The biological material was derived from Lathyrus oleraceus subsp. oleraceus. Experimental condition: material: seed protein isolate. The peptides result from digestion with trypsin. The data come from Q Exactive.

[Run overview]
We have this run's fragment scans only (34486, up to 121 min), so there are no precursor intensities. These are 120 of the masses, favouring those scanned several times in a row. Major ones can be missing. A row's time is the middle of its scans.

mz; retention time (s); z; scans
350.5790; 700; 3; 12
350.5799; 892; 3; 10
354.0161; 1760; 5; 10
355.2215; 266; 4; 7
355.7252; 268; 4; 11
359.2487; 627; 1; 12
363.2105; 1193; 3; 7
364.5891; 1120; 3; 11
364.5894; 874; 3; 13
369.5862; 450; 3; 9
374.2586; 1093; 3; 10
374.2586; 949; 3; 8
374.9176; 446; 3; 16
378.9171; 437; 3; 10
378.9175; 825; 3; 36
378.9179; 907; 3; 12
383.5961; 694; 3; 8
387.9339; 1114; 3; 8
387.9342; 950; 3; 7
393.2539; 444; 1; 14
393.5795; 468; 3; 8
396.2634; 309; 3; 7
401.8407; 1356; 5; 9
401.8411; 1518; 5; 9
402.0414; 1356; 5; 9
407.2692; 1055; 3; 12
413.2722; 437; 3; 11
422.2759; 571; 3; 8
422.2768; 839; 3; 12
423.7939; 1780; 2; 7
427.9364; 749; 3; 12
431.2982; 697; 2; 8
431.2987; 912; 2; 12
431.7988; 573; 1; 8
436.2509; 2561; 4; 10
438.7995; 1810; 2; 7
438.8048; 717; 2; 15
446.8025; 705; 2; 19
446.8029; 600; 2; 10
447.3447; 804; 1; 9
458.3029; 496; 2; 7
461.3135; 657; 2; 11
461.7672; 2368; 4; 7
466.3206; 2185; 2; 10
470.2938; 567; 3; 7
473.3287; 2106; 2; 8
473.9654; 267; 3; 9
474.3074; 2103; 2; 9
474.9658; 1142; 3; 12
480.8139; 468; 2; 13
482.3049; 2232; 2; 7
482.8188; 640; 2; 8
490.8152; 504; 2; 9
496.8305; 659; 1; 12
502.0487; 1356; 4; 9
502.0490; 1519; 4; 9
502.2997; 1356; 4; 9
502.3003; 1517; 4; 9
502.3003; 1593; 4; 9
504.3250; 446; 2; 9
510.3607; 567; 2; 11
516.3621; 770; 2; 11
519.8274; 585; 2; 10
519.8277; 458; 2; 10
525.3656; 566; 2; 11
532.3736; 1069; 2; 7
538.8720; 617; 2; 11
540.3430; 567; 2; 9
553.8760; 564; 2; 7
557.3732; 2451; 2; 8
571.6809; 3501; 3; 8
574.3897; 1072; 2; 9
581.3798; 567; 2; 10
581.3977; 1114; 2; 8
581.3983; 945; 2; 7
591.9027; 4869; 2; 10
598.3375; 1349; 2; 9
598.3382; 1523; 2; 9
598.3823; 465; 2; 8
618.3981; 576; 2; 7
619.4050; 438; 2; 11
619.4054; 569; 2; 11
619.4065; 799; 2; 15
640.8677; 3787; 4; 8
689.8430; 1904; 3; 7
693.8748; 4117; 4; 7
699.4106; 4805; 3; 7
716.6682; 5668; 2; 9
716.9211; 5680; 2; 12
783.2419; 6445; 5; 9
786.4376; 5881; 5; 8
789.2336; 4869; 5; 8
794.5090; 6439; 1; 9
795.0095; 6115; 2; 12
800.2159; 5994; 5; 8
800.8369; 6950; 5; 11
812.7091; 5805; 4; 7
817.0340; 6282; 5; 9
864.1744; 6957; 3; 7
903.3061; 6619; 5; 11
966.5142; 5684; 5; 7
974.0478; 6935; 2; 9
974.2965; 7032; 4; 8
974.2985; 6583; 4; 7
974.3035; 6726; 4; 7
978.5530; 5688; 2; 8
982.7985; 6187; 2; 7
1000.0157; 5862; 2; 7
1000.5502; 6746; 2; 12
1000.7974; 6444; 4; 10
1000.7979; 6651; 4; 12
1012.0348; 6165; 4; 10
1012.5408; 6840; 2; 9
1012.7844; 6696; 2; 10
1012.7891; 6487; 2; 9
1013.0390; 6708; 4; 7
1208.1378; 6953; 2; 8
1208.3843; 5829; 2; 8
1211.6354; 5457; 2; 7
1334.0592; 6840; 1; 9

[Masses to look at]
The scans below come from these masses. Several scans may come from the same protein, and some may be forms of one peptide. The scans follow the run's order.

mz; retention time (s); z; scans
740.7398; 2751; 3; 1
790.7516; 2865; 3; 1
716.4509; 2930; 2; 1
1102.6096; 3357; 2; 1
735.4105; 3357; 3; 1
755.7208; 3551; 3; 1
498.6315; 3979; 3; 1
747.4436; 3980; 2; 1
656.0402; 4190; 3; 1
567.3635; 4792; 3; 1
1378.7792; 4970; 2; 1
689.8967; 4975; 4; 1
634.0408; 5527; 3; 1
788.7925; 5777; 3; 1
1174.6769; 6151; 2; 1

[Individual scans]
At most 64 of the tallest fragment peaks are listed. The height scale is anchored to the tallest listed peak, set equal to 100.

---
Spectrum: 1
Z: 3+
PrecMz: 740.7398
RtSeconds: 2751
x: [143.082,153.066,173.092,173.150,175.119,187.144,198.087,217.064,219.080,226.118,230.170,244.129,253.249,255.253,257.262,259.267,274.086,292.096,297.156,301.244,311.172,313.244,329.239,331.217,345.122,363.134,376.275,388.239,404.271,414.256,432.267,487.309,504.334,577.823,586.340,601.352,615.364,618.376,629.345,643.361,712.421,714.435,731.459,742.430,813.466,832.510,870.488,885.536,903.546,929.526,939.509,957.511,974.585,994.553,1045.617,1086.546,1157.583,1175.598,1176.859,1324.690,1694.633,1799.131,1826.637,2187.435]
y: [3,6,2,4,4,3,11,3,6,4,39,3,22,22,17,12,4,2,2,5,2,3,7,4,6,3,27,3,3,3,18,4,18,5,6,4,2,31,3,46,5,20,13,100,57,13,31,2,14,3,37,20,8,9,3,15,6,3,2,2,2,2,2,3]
Peptide: [+229.1629]-TTPGGVAGSM[+15.9949]AAAATLNQK[+229.1629] [0.99]
Source protein: a variant or close relative of SMP domain-containing protein (KIW84_061670, A0A9D4W6B4)
Labelled peaks:
int. AA 143.082
int. AT 173.092
int. M[+15.9949]A 219.080
int. AAT-H2O 226.118
intact tag 230.170
int. AAT 244.129
int. GSM[+15.9949]-H2O 274.086
int. GSM[+15.9949] 292.096
int. PGGV 311.172
b1 331.217
int. AGSM[+15.9949] 363.134
y1 376.275
a2 404.271
b2-H2O 414.256
b2 432.267
y2-NH3 487.309
y2 504.334
b4 586.340
y3-NH3 601.352
a5 615.364
y3 618.376
b5 643.361
y4-NH3 714.435
y4 731.459
b6 742.430
b7 813.466
y5 832.510
b8 870.488
y6-H2O 885.536
y6 903.546
a9 929.526
b9-H2O 939.509
b9 957.511
y7 974.585
y8 1045.617
b10-H2O 1086.546
b11-H2O 1157.583
b11 1175.598

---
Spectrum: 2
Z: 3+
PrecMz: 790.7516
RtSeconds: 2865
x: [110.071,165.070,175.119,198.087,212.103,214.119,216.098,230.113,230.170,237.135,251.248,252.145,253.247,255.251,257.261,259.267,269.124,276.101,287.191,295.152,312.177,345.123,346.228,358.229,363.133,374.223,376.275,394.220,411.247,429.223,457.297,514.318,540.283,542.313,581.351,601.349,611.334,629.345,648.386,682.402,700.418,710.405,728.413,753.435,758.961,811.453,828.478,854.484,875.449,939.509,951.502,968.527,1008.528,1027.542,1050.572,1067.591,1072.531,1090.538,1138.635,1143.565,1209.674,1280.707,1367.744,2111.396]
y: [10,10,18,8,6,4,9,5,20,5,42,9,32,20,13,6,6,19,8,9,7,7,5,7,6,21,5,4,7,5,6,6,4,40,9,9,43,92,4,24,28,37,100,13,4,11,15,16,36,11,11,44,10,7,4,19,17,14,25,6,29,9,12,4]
Peptide: [+229.1629]-GSPASVM[+15.9949]QSAAAVNTATGLVHR [0.99]
Source protein: SMP domain-containing protein (KIW84_061670, A0A9D4W6B4)
Labelled peaks:
immonium H 110.071
y1 175.119
int. QS-H2O 198.087
int. SAA-H2O 212.103
int. VN 214.119
int. QS 216.098
int. SAA 230.113
intact tag 230.170
int. VH 237.135
int. M[+15.9949]Q 276.101
b1 287.191
y2-NH3 295.152
y2 312.177
int. M[+15.9949]QS-H2O 345.123
a2 346.228
int. M[+15.9949]QS 363.133
b2 374.223
y3-NH3 394.220
y3 411.247
a4 514.318
b4 542.313
y5 581.351
a5 601.349
b5-H2O 611.334
b5 629.345
y6 682.402
a6 700.418
b6-H2O 710.405
b6 728.413
y7 753.435
b7-CH4SO 811.453
y8 854.484
b7 875.449
b8-CH4SO 939.509
y9-NH3 951.502
y9 968.527
y10-NH3 1050.572
y10 1067.591
b9-H2O 1072.531
b9 1090.538
y11 1138.635
b10-H2O 1143.565
y12 1209.674
y13 1280.707
y14 1367.744

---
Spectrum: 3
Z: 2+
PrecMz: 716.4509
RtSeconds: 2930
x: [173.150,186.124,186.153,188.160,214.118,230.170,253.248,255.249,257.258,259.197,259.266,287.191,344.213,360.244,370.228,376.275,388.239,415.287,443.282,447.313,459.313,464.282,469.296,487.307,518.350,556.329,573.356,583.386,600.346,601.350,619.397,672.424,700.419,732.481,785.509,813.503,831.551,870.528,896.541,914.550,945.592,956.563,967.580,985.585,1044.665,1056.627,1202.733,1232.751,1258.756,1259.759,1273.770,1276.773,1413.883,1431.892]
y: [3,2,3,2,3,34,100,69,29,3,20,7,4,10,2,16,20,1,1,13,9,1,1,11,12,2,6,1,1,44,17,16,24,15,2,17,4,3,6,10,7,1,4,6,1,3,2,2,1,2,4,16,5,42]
Peptide: [+229.1629]-GTVNVLTAAK[+229.1629] [0.99]
Source protein: NAD-dependent epimerase/dehydratase domain-containing protein (KIW84_063590, A0A9D4W9Y0)
Labelled peaks:
int. VN-CO 186.124
int. VN 214.118
intact tag 230.170
a1 259.197
b1 287.191
a2 360.244
b2-H2O 370.228
y1 376.275
b2 388.239
y2 447.313
a3 459.313
b3-H2O 469.296
b3 487.307
y3 518.350
y9^2+ 573.356
b4 601.350
y4 619.397
a5 672.424
b5 700.419
y5 732.481
a6 785.509
b6 813.503
y6 831.551
b7-H2O 896.541
b7 914.550
y7 945.592
b8-H2O 967.580
b8 985.585
y8 1044.665
b9 1056.627
p 1431.892

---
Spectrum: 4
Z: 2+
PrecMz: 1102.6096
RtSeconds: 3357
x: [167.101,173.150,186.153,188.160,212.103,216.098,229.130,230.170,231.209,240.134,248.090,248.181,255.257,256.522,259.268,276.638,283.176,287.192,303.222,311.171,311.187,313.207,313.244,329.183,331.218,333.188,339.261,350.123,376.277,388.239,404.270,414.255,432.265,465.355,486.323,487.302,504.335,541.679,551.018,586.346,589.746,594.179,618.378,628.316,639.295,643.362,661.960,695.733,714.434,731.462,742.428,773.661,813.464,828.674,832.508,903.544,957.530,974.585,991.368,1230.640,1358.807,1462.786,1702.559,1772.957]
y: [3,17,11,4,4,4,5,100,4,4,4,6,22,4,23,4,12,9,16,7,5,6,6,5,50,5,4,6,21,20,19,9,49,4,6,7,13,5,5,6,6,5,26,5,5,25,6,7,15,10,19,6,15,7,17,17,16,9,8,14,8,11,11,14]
Relative to scan 1, the neutral mass is about 15.99 Da lighter. Recurring here: scan 1's b9, y1, y2, y3, y4, y5, y6 and y7.
Peptide: [+229.1629]-TTPGGVAGSMAAAATLNQK[+229.1629] [0.99]
Source protein: a variant or close relative of SMP domain-containing protein (KIW84_061670, A0A9D4W6B4)
Labelled peaks:
int. PGG 212.103
int. AGS 216.098
intact tag 230.170
a1 303.222
int. PGGV 311.171
int. TLN 329.183
b1 331.218
y1 376.277
a2 404.270
b2-H2O 414.255
b2 432.265
y2-H2O 486.323
y2-NH3 487.302
y2 504.335
b4 586.346
y3 618.378
b5 643.362
y4-NH3 714.434
y4 731.462
b6 742.428
b7 813.464
y5 832.508
y6 903.544
b9 957.530
y7 974.585
b12 1230.640
y13 1462.786
y17 1772.957

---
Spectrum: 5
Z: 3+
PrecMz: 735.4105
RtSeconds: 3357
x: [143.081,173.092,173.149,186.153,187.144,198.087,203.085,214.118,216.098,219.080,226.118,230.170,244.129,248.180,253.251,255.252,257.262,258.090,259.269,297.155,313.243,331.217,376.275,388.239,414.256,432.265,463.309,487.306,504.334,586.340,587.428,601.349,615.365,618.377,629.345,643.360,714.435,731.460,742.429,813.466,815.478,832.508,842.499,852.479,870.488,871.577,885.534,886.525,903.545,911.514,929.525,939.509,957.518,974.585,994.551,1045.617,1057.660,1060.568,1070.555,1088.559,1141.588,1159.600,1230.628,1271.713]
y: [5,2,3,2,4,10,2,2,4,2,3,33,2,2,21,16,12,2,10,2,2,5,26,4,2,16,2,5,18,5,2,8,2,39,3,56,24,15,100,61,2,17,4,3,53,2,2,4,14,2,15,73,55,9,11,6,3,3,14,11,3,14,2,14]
The same neutral mass as scan 4, in a different charge state and at about the same time. The peaks in common include scan 4's b12, y1, y2, y3, y4, y5, y6 and y7.
Peptide: [+229.1629]-TTPGGVAGSMAAAATLNQK[+229.1629] [0.99]
Source protein: a variant or close relative of SMP domain-containing protein (KIW84_061670, A0A9D4W6B4)
Labelled peaks:
int. AA 143.081
int. AT 173.092
int. AGS-H2O 198.087
int. MA 203.085
int. GGV 214.118
int. AGS 216.098
int. SM 219.080
int. AAT-H2O 226.118
intact tag 230.170
int. AAT 244.129
b1 331.217
y1 376.275
b2-H2O 414.256
b2 432.265
y2-NH3 487.306
y2 504.334
b4 586.340
y3-NH3 601.349
a5 615.365
y3 618.377
b5 643.360
y4-NH3 714.435
y4 731.460
b6 742.429
b7 813.466
y5-NH3 815.478
y5 832.508
b8-H2O 852.479
b8 870.488
y6-H2O 885.534
y6-NH3 886.525
y6 903.545
a9 929.525
b9-H2O 939.509
b9 957.518
y7 974.585
y8 1045.617
a10 1060.568
b10-H2O 1070.555
b10 1088.559
b11-H2O 1141.588
b11 1159.600
b12 1230.628

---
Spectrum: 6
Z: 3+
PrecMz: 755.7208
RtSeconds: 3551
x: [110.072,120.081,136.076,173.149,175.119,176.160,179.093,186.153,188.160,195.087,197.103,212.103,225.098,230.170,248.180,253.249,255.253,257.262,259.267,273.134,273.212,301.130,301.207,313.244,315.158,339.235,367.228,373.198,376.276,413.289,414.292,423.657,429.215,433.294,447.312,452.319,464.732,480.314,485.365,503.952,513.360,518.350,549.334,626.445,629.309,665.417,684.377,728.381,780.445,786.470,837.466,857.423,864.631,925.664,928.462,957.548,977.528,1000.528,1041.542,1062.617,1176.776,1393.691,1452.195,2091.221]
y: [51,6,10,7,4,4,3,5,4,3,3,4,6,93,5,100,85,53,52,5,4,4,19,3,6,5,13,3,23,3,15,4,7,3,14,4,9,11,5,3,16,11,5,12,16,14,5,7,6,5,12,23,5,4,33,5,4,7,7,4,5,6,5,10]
Peptide: [+229.1629]-HLC[+45.9877]VEAISHYGDFAAK[+229.1629] [0.90]
Source protein: NAD-dependent epimerase/dehydratase domain-containing protein (KIW84_063590, A0A9D4W9Y0)
Labelled peaks:
immonium H 110.072
immonium F 120.081
immonium Y 136.076
intact tag 230.170
b3^2+ 315.158
a1 339.235
b1 367.228
y1 376.276
b5^2+ 429.215
y2 447.312
a2 452.319
b6^2+ 464.732
b2 480.314
y3 518.350
b3 629.309
y4 665.417
b4 728.381
y5 780.445
y6 837.466
b5 857.423
b6 928.462
y7 1000.528
b7 1041.542

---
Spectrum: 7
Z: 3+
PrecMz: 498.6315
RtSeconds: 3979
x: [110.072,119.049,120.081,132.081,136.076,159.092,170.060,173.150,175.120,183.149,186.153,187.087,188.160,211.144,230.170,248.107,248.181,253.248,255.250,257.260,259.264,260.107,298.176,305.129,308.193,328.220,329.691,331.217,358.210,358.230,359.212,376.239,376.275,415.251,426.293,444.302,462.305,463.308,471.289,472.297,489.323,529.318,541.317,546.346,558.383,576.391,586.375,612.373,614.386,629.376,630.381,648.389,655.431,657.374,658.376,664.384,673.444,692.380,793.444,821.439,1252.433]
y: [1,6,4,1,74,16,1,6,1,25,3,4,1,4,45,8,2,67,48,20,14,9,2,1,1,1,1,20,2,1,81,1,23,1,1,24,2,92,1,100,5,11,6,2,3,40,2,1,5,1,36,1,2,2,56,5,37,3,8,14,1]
Peptide: [+229.1629]-ELWYPLSK[+229.1629] [0.99]
Source protein: NAD-dependent epimerase/dehydratase domain-containing protein (KIW84_063590, A0A9D4W9Y0)
Labelled peaks:
immonium Y 136.076
immonium W 159.092
int. PL-CO 183.149
int. PL 211.144
intact tag 230.170
int. PLS 298.176
y4-H2O^2+ 328.220
a1 331.217
b1 359.212
y1 376.275
a2 444.302
y2 463.308
b2 472.297
y3-H2O 558.383
y3 576.391
a3 630.381
y4-H2O 655.431
b3 658.376
y4 673.444
a4 793.444
b4 821.439

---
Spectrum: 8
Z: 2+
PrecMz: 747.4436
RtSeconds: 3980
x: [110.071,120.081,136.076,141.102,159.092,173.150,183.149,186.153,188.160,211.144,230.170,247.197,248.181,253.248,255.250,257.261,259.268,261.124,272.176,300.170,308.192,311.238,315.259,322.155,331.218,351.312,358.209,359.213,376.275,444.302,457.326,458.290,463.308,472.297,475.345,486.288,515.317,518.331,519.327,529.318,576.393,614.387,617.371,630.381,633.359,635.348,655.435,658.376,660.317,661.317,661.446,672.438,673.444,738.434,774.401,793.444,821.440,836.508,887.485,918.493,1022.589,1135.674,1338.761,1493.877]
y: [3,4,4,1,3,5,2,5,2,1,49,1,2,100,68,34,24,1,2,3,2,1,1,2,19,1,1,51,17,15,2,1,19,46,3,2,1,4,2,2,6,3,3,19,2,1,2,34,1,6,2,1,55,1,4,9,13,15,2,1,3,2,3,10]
The same neutral mass as scan 7, at another charge and at about the same time. Recurring here: that scan's b1, b2, b3, b4, y1, y2, y3 and y4.
Peptide: [+229.1629]-ELWYPLSK[+229.1629] [0.99]
Source protein: NAD-dependent epimerase/dehydratase domain-containing protein (KIW84_063590, A0A9D4W9Y0)
Labelled peaks:
immonium Y 136.076
immonium W 159.092
int. PL-CO 183.149
int. PL 211.144
intact tag 230.170
int. YP 261.124
int. LW-CO 272.176
int. LW 300.170
a1 331.218
b1 359.213
y1 376.275
a2 444.302
y2 463.308
b2 472.297
y3 576.393
a3 630.381
y4-H2O 655.435
b3 658.376
y4 673.444
p-H2O^2+ 738.434
a4 793.444
b4 821.440
y5 836.508
b5 918.493
y6 1022.589
y7 1135.674
p 1493.877

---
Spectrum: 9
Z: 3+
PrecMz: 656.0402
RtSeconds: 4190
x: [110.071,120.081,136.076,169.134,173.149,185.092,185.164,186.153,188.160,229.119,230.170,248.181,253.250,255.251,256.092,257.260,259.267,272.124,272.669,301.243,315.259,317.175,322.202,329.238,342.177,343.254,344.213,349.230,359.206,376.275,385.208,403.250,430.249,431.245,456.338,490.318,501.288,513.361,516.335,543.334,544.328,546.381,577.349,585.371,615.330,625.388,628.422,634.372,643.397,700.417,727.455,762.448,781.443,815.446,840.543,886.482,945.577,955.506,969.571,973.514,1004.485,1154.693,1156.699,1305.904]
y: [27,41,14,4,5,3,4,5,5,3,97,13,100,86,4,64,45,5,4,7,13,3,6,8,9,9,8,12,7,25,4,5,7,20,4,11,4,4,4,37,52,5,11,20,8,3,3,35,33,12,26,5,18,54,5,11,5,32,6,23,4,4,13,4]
Peptide: [+229.1629]-NSLVGDASVLFGSNK[+229.1629] [0.99]
Source protein: a variant or close relative of Leucine-rich repeat-containing N-terminal plant-type domain-containing protein (KIW84_072468, A0A9D4VMD1)
Labelled peaks:
immonium F 120.081
intact tag 230.170
int. VGD 272.124
b1 344.213
y1 376.275
int. LVGD 385.208
a2 403.250
b2 431.245
y2 490.318
a3 516.335
b3 544.328
y3 577.349
b4-H2O 625.388
y4 634.372
b4 643.397
b5 700.417
y5 781.443
b6 815.446
b7 886.482
b8-H2O 955.506
b8 973.514

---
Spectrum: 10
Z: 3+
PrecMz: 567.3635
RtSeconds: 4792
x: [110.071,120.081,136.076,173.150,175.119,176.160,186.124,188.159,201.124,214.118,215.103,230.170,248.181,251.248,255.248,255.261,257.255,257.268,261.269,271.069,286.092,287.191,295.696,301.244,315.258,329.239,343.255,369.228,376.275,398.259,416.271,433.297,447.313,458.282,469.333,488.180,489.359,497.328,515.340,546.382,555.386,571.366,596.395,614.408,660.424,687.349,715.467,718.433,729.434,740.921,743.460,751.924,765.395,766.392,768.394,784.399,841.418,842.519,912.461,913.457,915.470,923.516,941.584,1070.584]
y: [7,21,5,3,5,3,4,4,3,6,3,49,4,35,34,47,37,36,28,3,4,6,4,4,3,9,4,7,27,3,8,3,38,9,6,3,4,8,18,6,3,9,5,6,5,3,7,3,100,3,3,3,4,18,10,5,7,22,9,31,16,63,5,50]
Peptide: [+229.1629]-VSVVDLVVNVAK[+229.1629] [0.99]
Source protein: Glyceraldehyde-3-phosphate dehydrogenase B, chloroplastic (GAPB, P12859)
Labelled peaks:
intact tag 230.170
a1 301.244
b1 329.239
y1 376.275
b2-H2O 398.259
b2 416.271
y2 447.313
b3-H2O 497.328
b3 515.340
y3 546.382
b4-H2O 596.395
b4 614.408
y4 660.424
b5 729.434
b6 842.519
b7 941.584

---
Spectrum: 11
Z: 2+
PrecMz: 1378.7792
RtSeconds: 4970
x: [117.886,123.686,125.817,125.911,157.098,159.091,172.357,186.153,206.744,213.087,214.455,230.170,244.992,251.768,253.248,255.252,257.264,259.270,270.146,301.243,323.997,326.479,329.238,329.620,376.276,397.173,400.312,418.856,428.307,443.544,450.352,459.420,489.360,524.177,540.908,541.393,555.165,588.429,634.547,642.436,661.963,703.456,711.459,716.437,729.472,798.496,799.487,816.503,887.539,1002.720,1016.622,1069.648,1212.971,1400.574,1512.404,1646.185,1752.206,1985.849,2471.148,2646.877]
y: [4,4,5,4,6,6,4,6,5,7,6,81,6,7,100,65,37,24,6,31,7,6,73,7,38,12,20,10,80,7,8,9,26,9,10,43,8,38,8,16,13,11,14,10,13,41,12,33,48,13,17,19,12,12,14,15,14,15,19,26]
Peptide: [+229.1629]-VVITSSISAVTPSPDWPSDVIK[+229.1629] [0.99]
Source protein: NAD-dependent epimerase/dehydratase domain-containing protein (KIW84_063590, A0A9D4W9Y0)
Labelled peaks:
immonium W 159.091
int. PD 213.087
intact tag 230.170
a1 301.243
b1 329.238
y1 376.276
int. PSPD 397.173
a2 400.312
b2 428.307
y2 489.360
b3 541.393
y3 588.429
b4 642.436
y4 703.456
b5-H2O 711.459
b5 729.472
b6-H2O 798.496
b6 816.503
y6 887.539
b8 1016.622
b9-H2O 1069.648

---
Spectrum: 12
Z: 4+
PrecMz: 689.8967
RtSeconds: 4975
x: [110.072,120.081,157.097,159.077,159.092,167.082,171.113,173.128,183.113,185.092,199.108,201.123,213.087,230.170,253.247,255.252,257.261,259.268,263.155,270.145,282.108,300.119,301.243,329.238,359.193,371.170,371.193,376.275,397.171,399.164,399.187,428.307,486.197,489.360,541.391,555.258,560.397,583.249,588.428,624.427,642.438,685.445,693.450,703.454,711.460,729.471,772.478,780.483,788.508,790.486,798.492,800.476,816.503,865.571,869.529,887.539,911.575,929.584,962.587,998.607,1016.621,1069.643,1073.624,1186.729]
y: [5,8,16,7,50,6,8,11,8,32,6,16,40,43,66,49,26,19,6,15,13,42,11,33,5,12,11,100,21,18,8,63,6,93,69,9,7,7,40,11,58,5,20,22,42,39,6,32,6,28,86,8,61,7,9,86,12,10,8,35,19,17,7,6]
The same neutral mass as scan 11, at another charge and at about the same time. Shared peaks include scan 11's b5, b6, b8, y1, y2, y3, y4 and y6.
Peptide: [+229.1629]-VVITSSISAVTPSPDWPSDVIK[+229.1629] [0.99]
Source protein: NAD-dependent epimerase/dehydratase domain-containing protein (KIW84_063590, A0A9D4W9Y0)
Labelled peaks:
int. PS-CO 157.097
int. SA 159.077
immonium W 159.092
int. PS-H2O 167.082
int. AV 171.113
int. SI-CO 173.128
int. SI-H2O 183.113
int. PS 185.092
int. TP 199.108
int. SI 201.123
int. PD 213.087
intact tag 230.170
int. SPD-H2O 282.108
int. SPD 300.119
a1 301.243
b1 329.238
int. SISA 359.193
int. WPS 371.170
y1 376.275
int. PSPD 397.171
int. PDW 399.164
int. PSDV 399.187
b2 428.307
int. SPDW 486.197
y2 489.360
b3 541.391
int. PSPDW 583.249
y3 588.428
b4-H2O 624.427
b4 642.438
y4-H2O 685.445
y4 703.454
b5-H2O 711.460
b5 729.471
y5-H2O 772.478
a6 788.508
y5 790.486
b6-H2O 798.492
b6 816.503
y6-H2O 869.529
y6 887.539
b7-H2O 911.575
b7 929.584
b8-H2O 998.607
b8 1016.621
b9-H2O 1069.643
y7 1073.624
b10 1186.729

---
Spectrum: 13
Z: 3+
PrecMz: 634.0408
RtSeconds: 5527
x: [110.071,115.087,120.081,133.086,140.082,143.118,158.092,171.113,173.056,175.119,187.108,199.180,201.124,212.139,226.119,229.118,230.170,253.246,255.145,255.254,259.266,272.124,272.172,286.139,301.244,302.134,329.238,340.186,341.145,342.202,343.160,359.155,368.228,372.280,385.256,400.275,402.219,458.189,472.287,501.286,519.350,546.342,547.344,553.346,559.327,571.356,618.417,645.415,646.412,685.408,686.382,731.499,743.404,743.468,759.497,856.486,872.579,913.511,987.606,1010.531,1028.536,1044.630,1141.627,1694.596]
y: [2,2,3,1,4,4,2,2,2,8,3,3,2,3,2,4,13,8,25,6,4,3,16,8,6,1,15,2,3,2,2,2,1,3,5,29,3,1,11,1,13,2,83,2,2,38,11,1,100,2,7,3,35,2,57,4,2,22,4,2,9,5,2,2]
Peptide: [+229.1629]-VAFVLIDGLGDVSLPR [0.99]
Source protein: Metalloenzyme domain-containing protein (KIW84_035810, A0A9D4Y4R1)
Labelled peaks:
immonium F 120.081
int. GL-CO 143.118
y1-NH3 158.092
int. GL 171.113
int. DG 173.056
y1 175.119
int. VS 187.108
int. SL 201.124
int. ID 229.118
intact tag 230.170
y2-NH3 255.145
int. GDV 272.124
y2 272.172
int. IDG 286.139
a1 301.244
int. DVS 302.134
b1 329.238
int. LID 342.202
int. DGLG 343.160
int. GDVS 359.155
y3-NH3 368.228
a2 372.280
y3 385.256
b2 400.275
y4 472.287
a3 519.350
b3 547.344
y5-H2O 553.346
y5 571.356
a4 618.417
b4 646.412
y6 686.382
a5 731.499
y7 743.404
b5 759.497
y8 856.486
b6 872.579
y9 913.511
b7 987.606
y10-H2O 1010.531
y10 1028.536
b8 1044.630
y11 1141.627

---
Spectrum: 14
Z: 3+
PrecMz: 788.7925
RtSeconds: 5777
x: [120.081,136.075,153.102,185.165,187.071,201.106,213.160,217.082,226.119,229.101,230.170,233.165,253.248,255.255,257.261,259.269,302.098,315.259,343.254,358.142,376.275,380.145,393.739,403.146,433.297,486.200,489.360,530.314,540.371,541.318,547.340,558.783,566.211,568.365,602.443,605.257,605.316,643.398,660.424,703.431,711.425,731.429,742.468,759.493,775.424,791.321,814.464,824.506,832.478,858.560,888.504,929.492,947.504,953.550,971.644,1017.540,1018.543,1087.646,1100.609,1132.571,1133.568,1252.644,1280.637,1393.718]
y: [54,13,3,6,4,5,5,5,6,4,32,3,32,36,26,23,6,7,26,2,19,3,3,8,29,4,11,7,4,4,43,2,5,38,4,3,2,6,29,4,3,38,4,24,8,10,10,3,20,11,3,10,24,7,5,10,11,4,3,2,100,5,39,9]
Peptide: [+229.1629]-LM[+15.9949]DLGLEFIPMEQIIK[+229.1629] [0.90]
Source protein: NAD-dependent epimerase/dehydratase domain-containing protein (KIW84_063590, A0A9D4W9Y0)
Labelled peaks:
immonium F 120.081
intact tag 230.170
a1 315.259
b1 343.254
y1 376.275
y2 489.360
b3-CH4SO 541.318
y3 602.443
b3 605.316
b5-CH4SO 711.425
b5 775.424
b6-CH4SO 824.506
b6 888.504
b7-CH4SO 953.550
b7 1017.540
b7 13C 1018.543
y7 1087.646

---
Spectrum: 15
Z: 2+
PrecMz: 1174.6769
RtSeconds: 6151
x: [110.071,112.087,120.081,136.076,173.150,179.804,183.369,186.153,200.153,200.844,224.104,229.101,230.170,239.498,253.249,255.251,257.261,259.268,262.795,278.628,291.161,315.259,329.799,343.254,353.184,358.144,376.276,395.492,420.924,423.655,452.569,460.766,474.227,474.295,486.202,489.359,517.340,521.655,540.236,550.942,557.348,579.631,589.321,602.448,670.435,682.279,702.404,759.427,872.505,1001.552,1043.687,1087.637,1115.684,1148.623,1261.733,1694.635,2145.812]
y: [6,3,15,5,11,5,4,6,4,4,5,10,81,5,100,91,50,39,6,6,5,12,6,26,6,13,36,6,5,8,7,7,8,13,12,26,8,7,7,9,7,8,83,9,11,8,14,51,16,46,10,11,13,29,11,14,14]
Against scan 14, this peptide measures about 16.02 Da lighter. The peaks in common include that scan's b1, y1, y2, y3 and y7. Shifted by that mass: that scan's b6 to 872.505.
Peptide: [+229.1629]-LMDLGLEFIPMEQIIK[+229.1629] [0.99]
Source protein: NAD-dependent epimerase/dehydratase domain-containing protein (KIW84_063590, A0A9D4W9Y0)
Labelled peaks:
immonium F 120.081
intact tag 230.170
a1 315.259
b1 343.254
int. PME 358.144
y1 376.276
b2 474.295
int. PMEQ 486.202
y2 489.359
b3 589.321
y3 602.448
b4 702.404
b5 759.427
b6 872.505
b7 1001.552
y7 1087.637
b8 1148.623

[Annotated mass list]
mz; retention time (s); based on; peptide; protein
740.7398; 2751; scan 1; [+229.1629]-TTPGGVAGSM[+15.9949]AAAATLNQK[+229.1629]; a variant or close relative of SMP domain-containing protein (A0A9D4W6B4)
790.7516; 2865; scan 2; [+229.1629]-GSPASVM[+15.9949]QSAAAVNTATGLVHR; SMP domain-containing protein (A0A9D4W6B4)
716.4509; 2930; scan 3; [+229.1629]-GTVNVLTAAK[+229.1629]; NAD-dependent epimerase/dehydratase domain-containing protein (A0A9D4W9Y0)
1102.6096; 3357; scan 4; [+229.1629]-TTPGGVAGSMAAAATLNQK[+229.1629]; a variant or close relative of SMP domain-containing protein (A0A9D4W6B4)
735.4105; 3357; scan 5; [+229.1629]-TTPGGVAGSMAAAATLNQK[+229.1629]; a variant or close relative of SMP domain-containing protein (A0A9D4W6B4)
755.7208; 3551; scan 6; [+229.1629]-HLC[+45.9877]VEAISHYGDFAAK[+229.1629]; NAD-dependent epimerase/dehydratase domain-containing protein (A0A9D4W9Y0)
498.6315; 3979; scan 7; [+229.1629]-ELWYPLSK[+229.1629]; NAD-dependent epimerase/dehydratase domain-containing protein (A0A9D4W9Y0)
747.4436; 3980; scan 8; [+229.1629]-ELWYPLSK[+229.1629]; NAD-dependent epimerase/dehydratase domain-containing protein (A0A9D4W9Y0)
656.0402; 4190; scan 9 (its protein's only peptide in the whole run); [+229.1629]-NSLVGDASVLFGSNK[+229.1629]; a variant or close relative of Leucine-rich repeat-containing N-terminal plant-type domain-containing protein (A0A9D4VMD1) (rests on one peptide)
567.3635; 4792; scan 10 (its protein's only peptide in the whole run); [+229.1629]-VSVVDLVVNVAK[+229.1629]; GAPB (rests on one peptide)
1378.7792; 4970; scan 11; [+229.1629]-VVITSSISAVTPSPDWPSDVIK[+229.1629]; NAD-dependent epimerase/dehydratase domain-containing protein (A0A9D4W9Y0)
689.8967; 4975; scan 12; [+229.1629]-VVITSSISAVTPSPDWPSDVIK[+229.1629]; NAD-dependent epimerase/dehydratase domain-containing protein (A0A9D4W9Y0)
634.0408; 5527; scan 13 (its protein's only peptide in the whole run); [+229.1629]-VAFVLIDGLGDVSLPR; Metalloenzyme domain-containing protein (A0A9D4Y4R1) (rests on one peptide)
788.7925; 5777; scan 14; [+229.1629]-LM[+15.9949]DLGLEFIPMEQIIK[+229.1629]; NAD-dependent epimerase/dehydratase domain-containing protein (A0A9D4W9Y0)
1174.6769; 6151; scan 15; [+229.1629]-LMDLGLEFIPMEQIIK[+229.1629]; NAD-dependent epimerase/dehydratase domain-containing protein (A0A9D4W9Y0)

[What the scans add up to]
- Scans 1, 2, 4 and 5: 2 peptides of SMP domain-containing protein (KIW84_061670, A0A9D4W6B4) or of its close relatives.
- Scans 3, 6, 7, 8, 11, 12, 14 and 15: 5 peptides of NAD-dependent epimerase/dehydratase domain-containing protein (KIW84_063590, A0A9D4W9Y0). These scans cover residues 126-135, 142-163, 178-185, 268-283 and 314-329 of its 342 residues.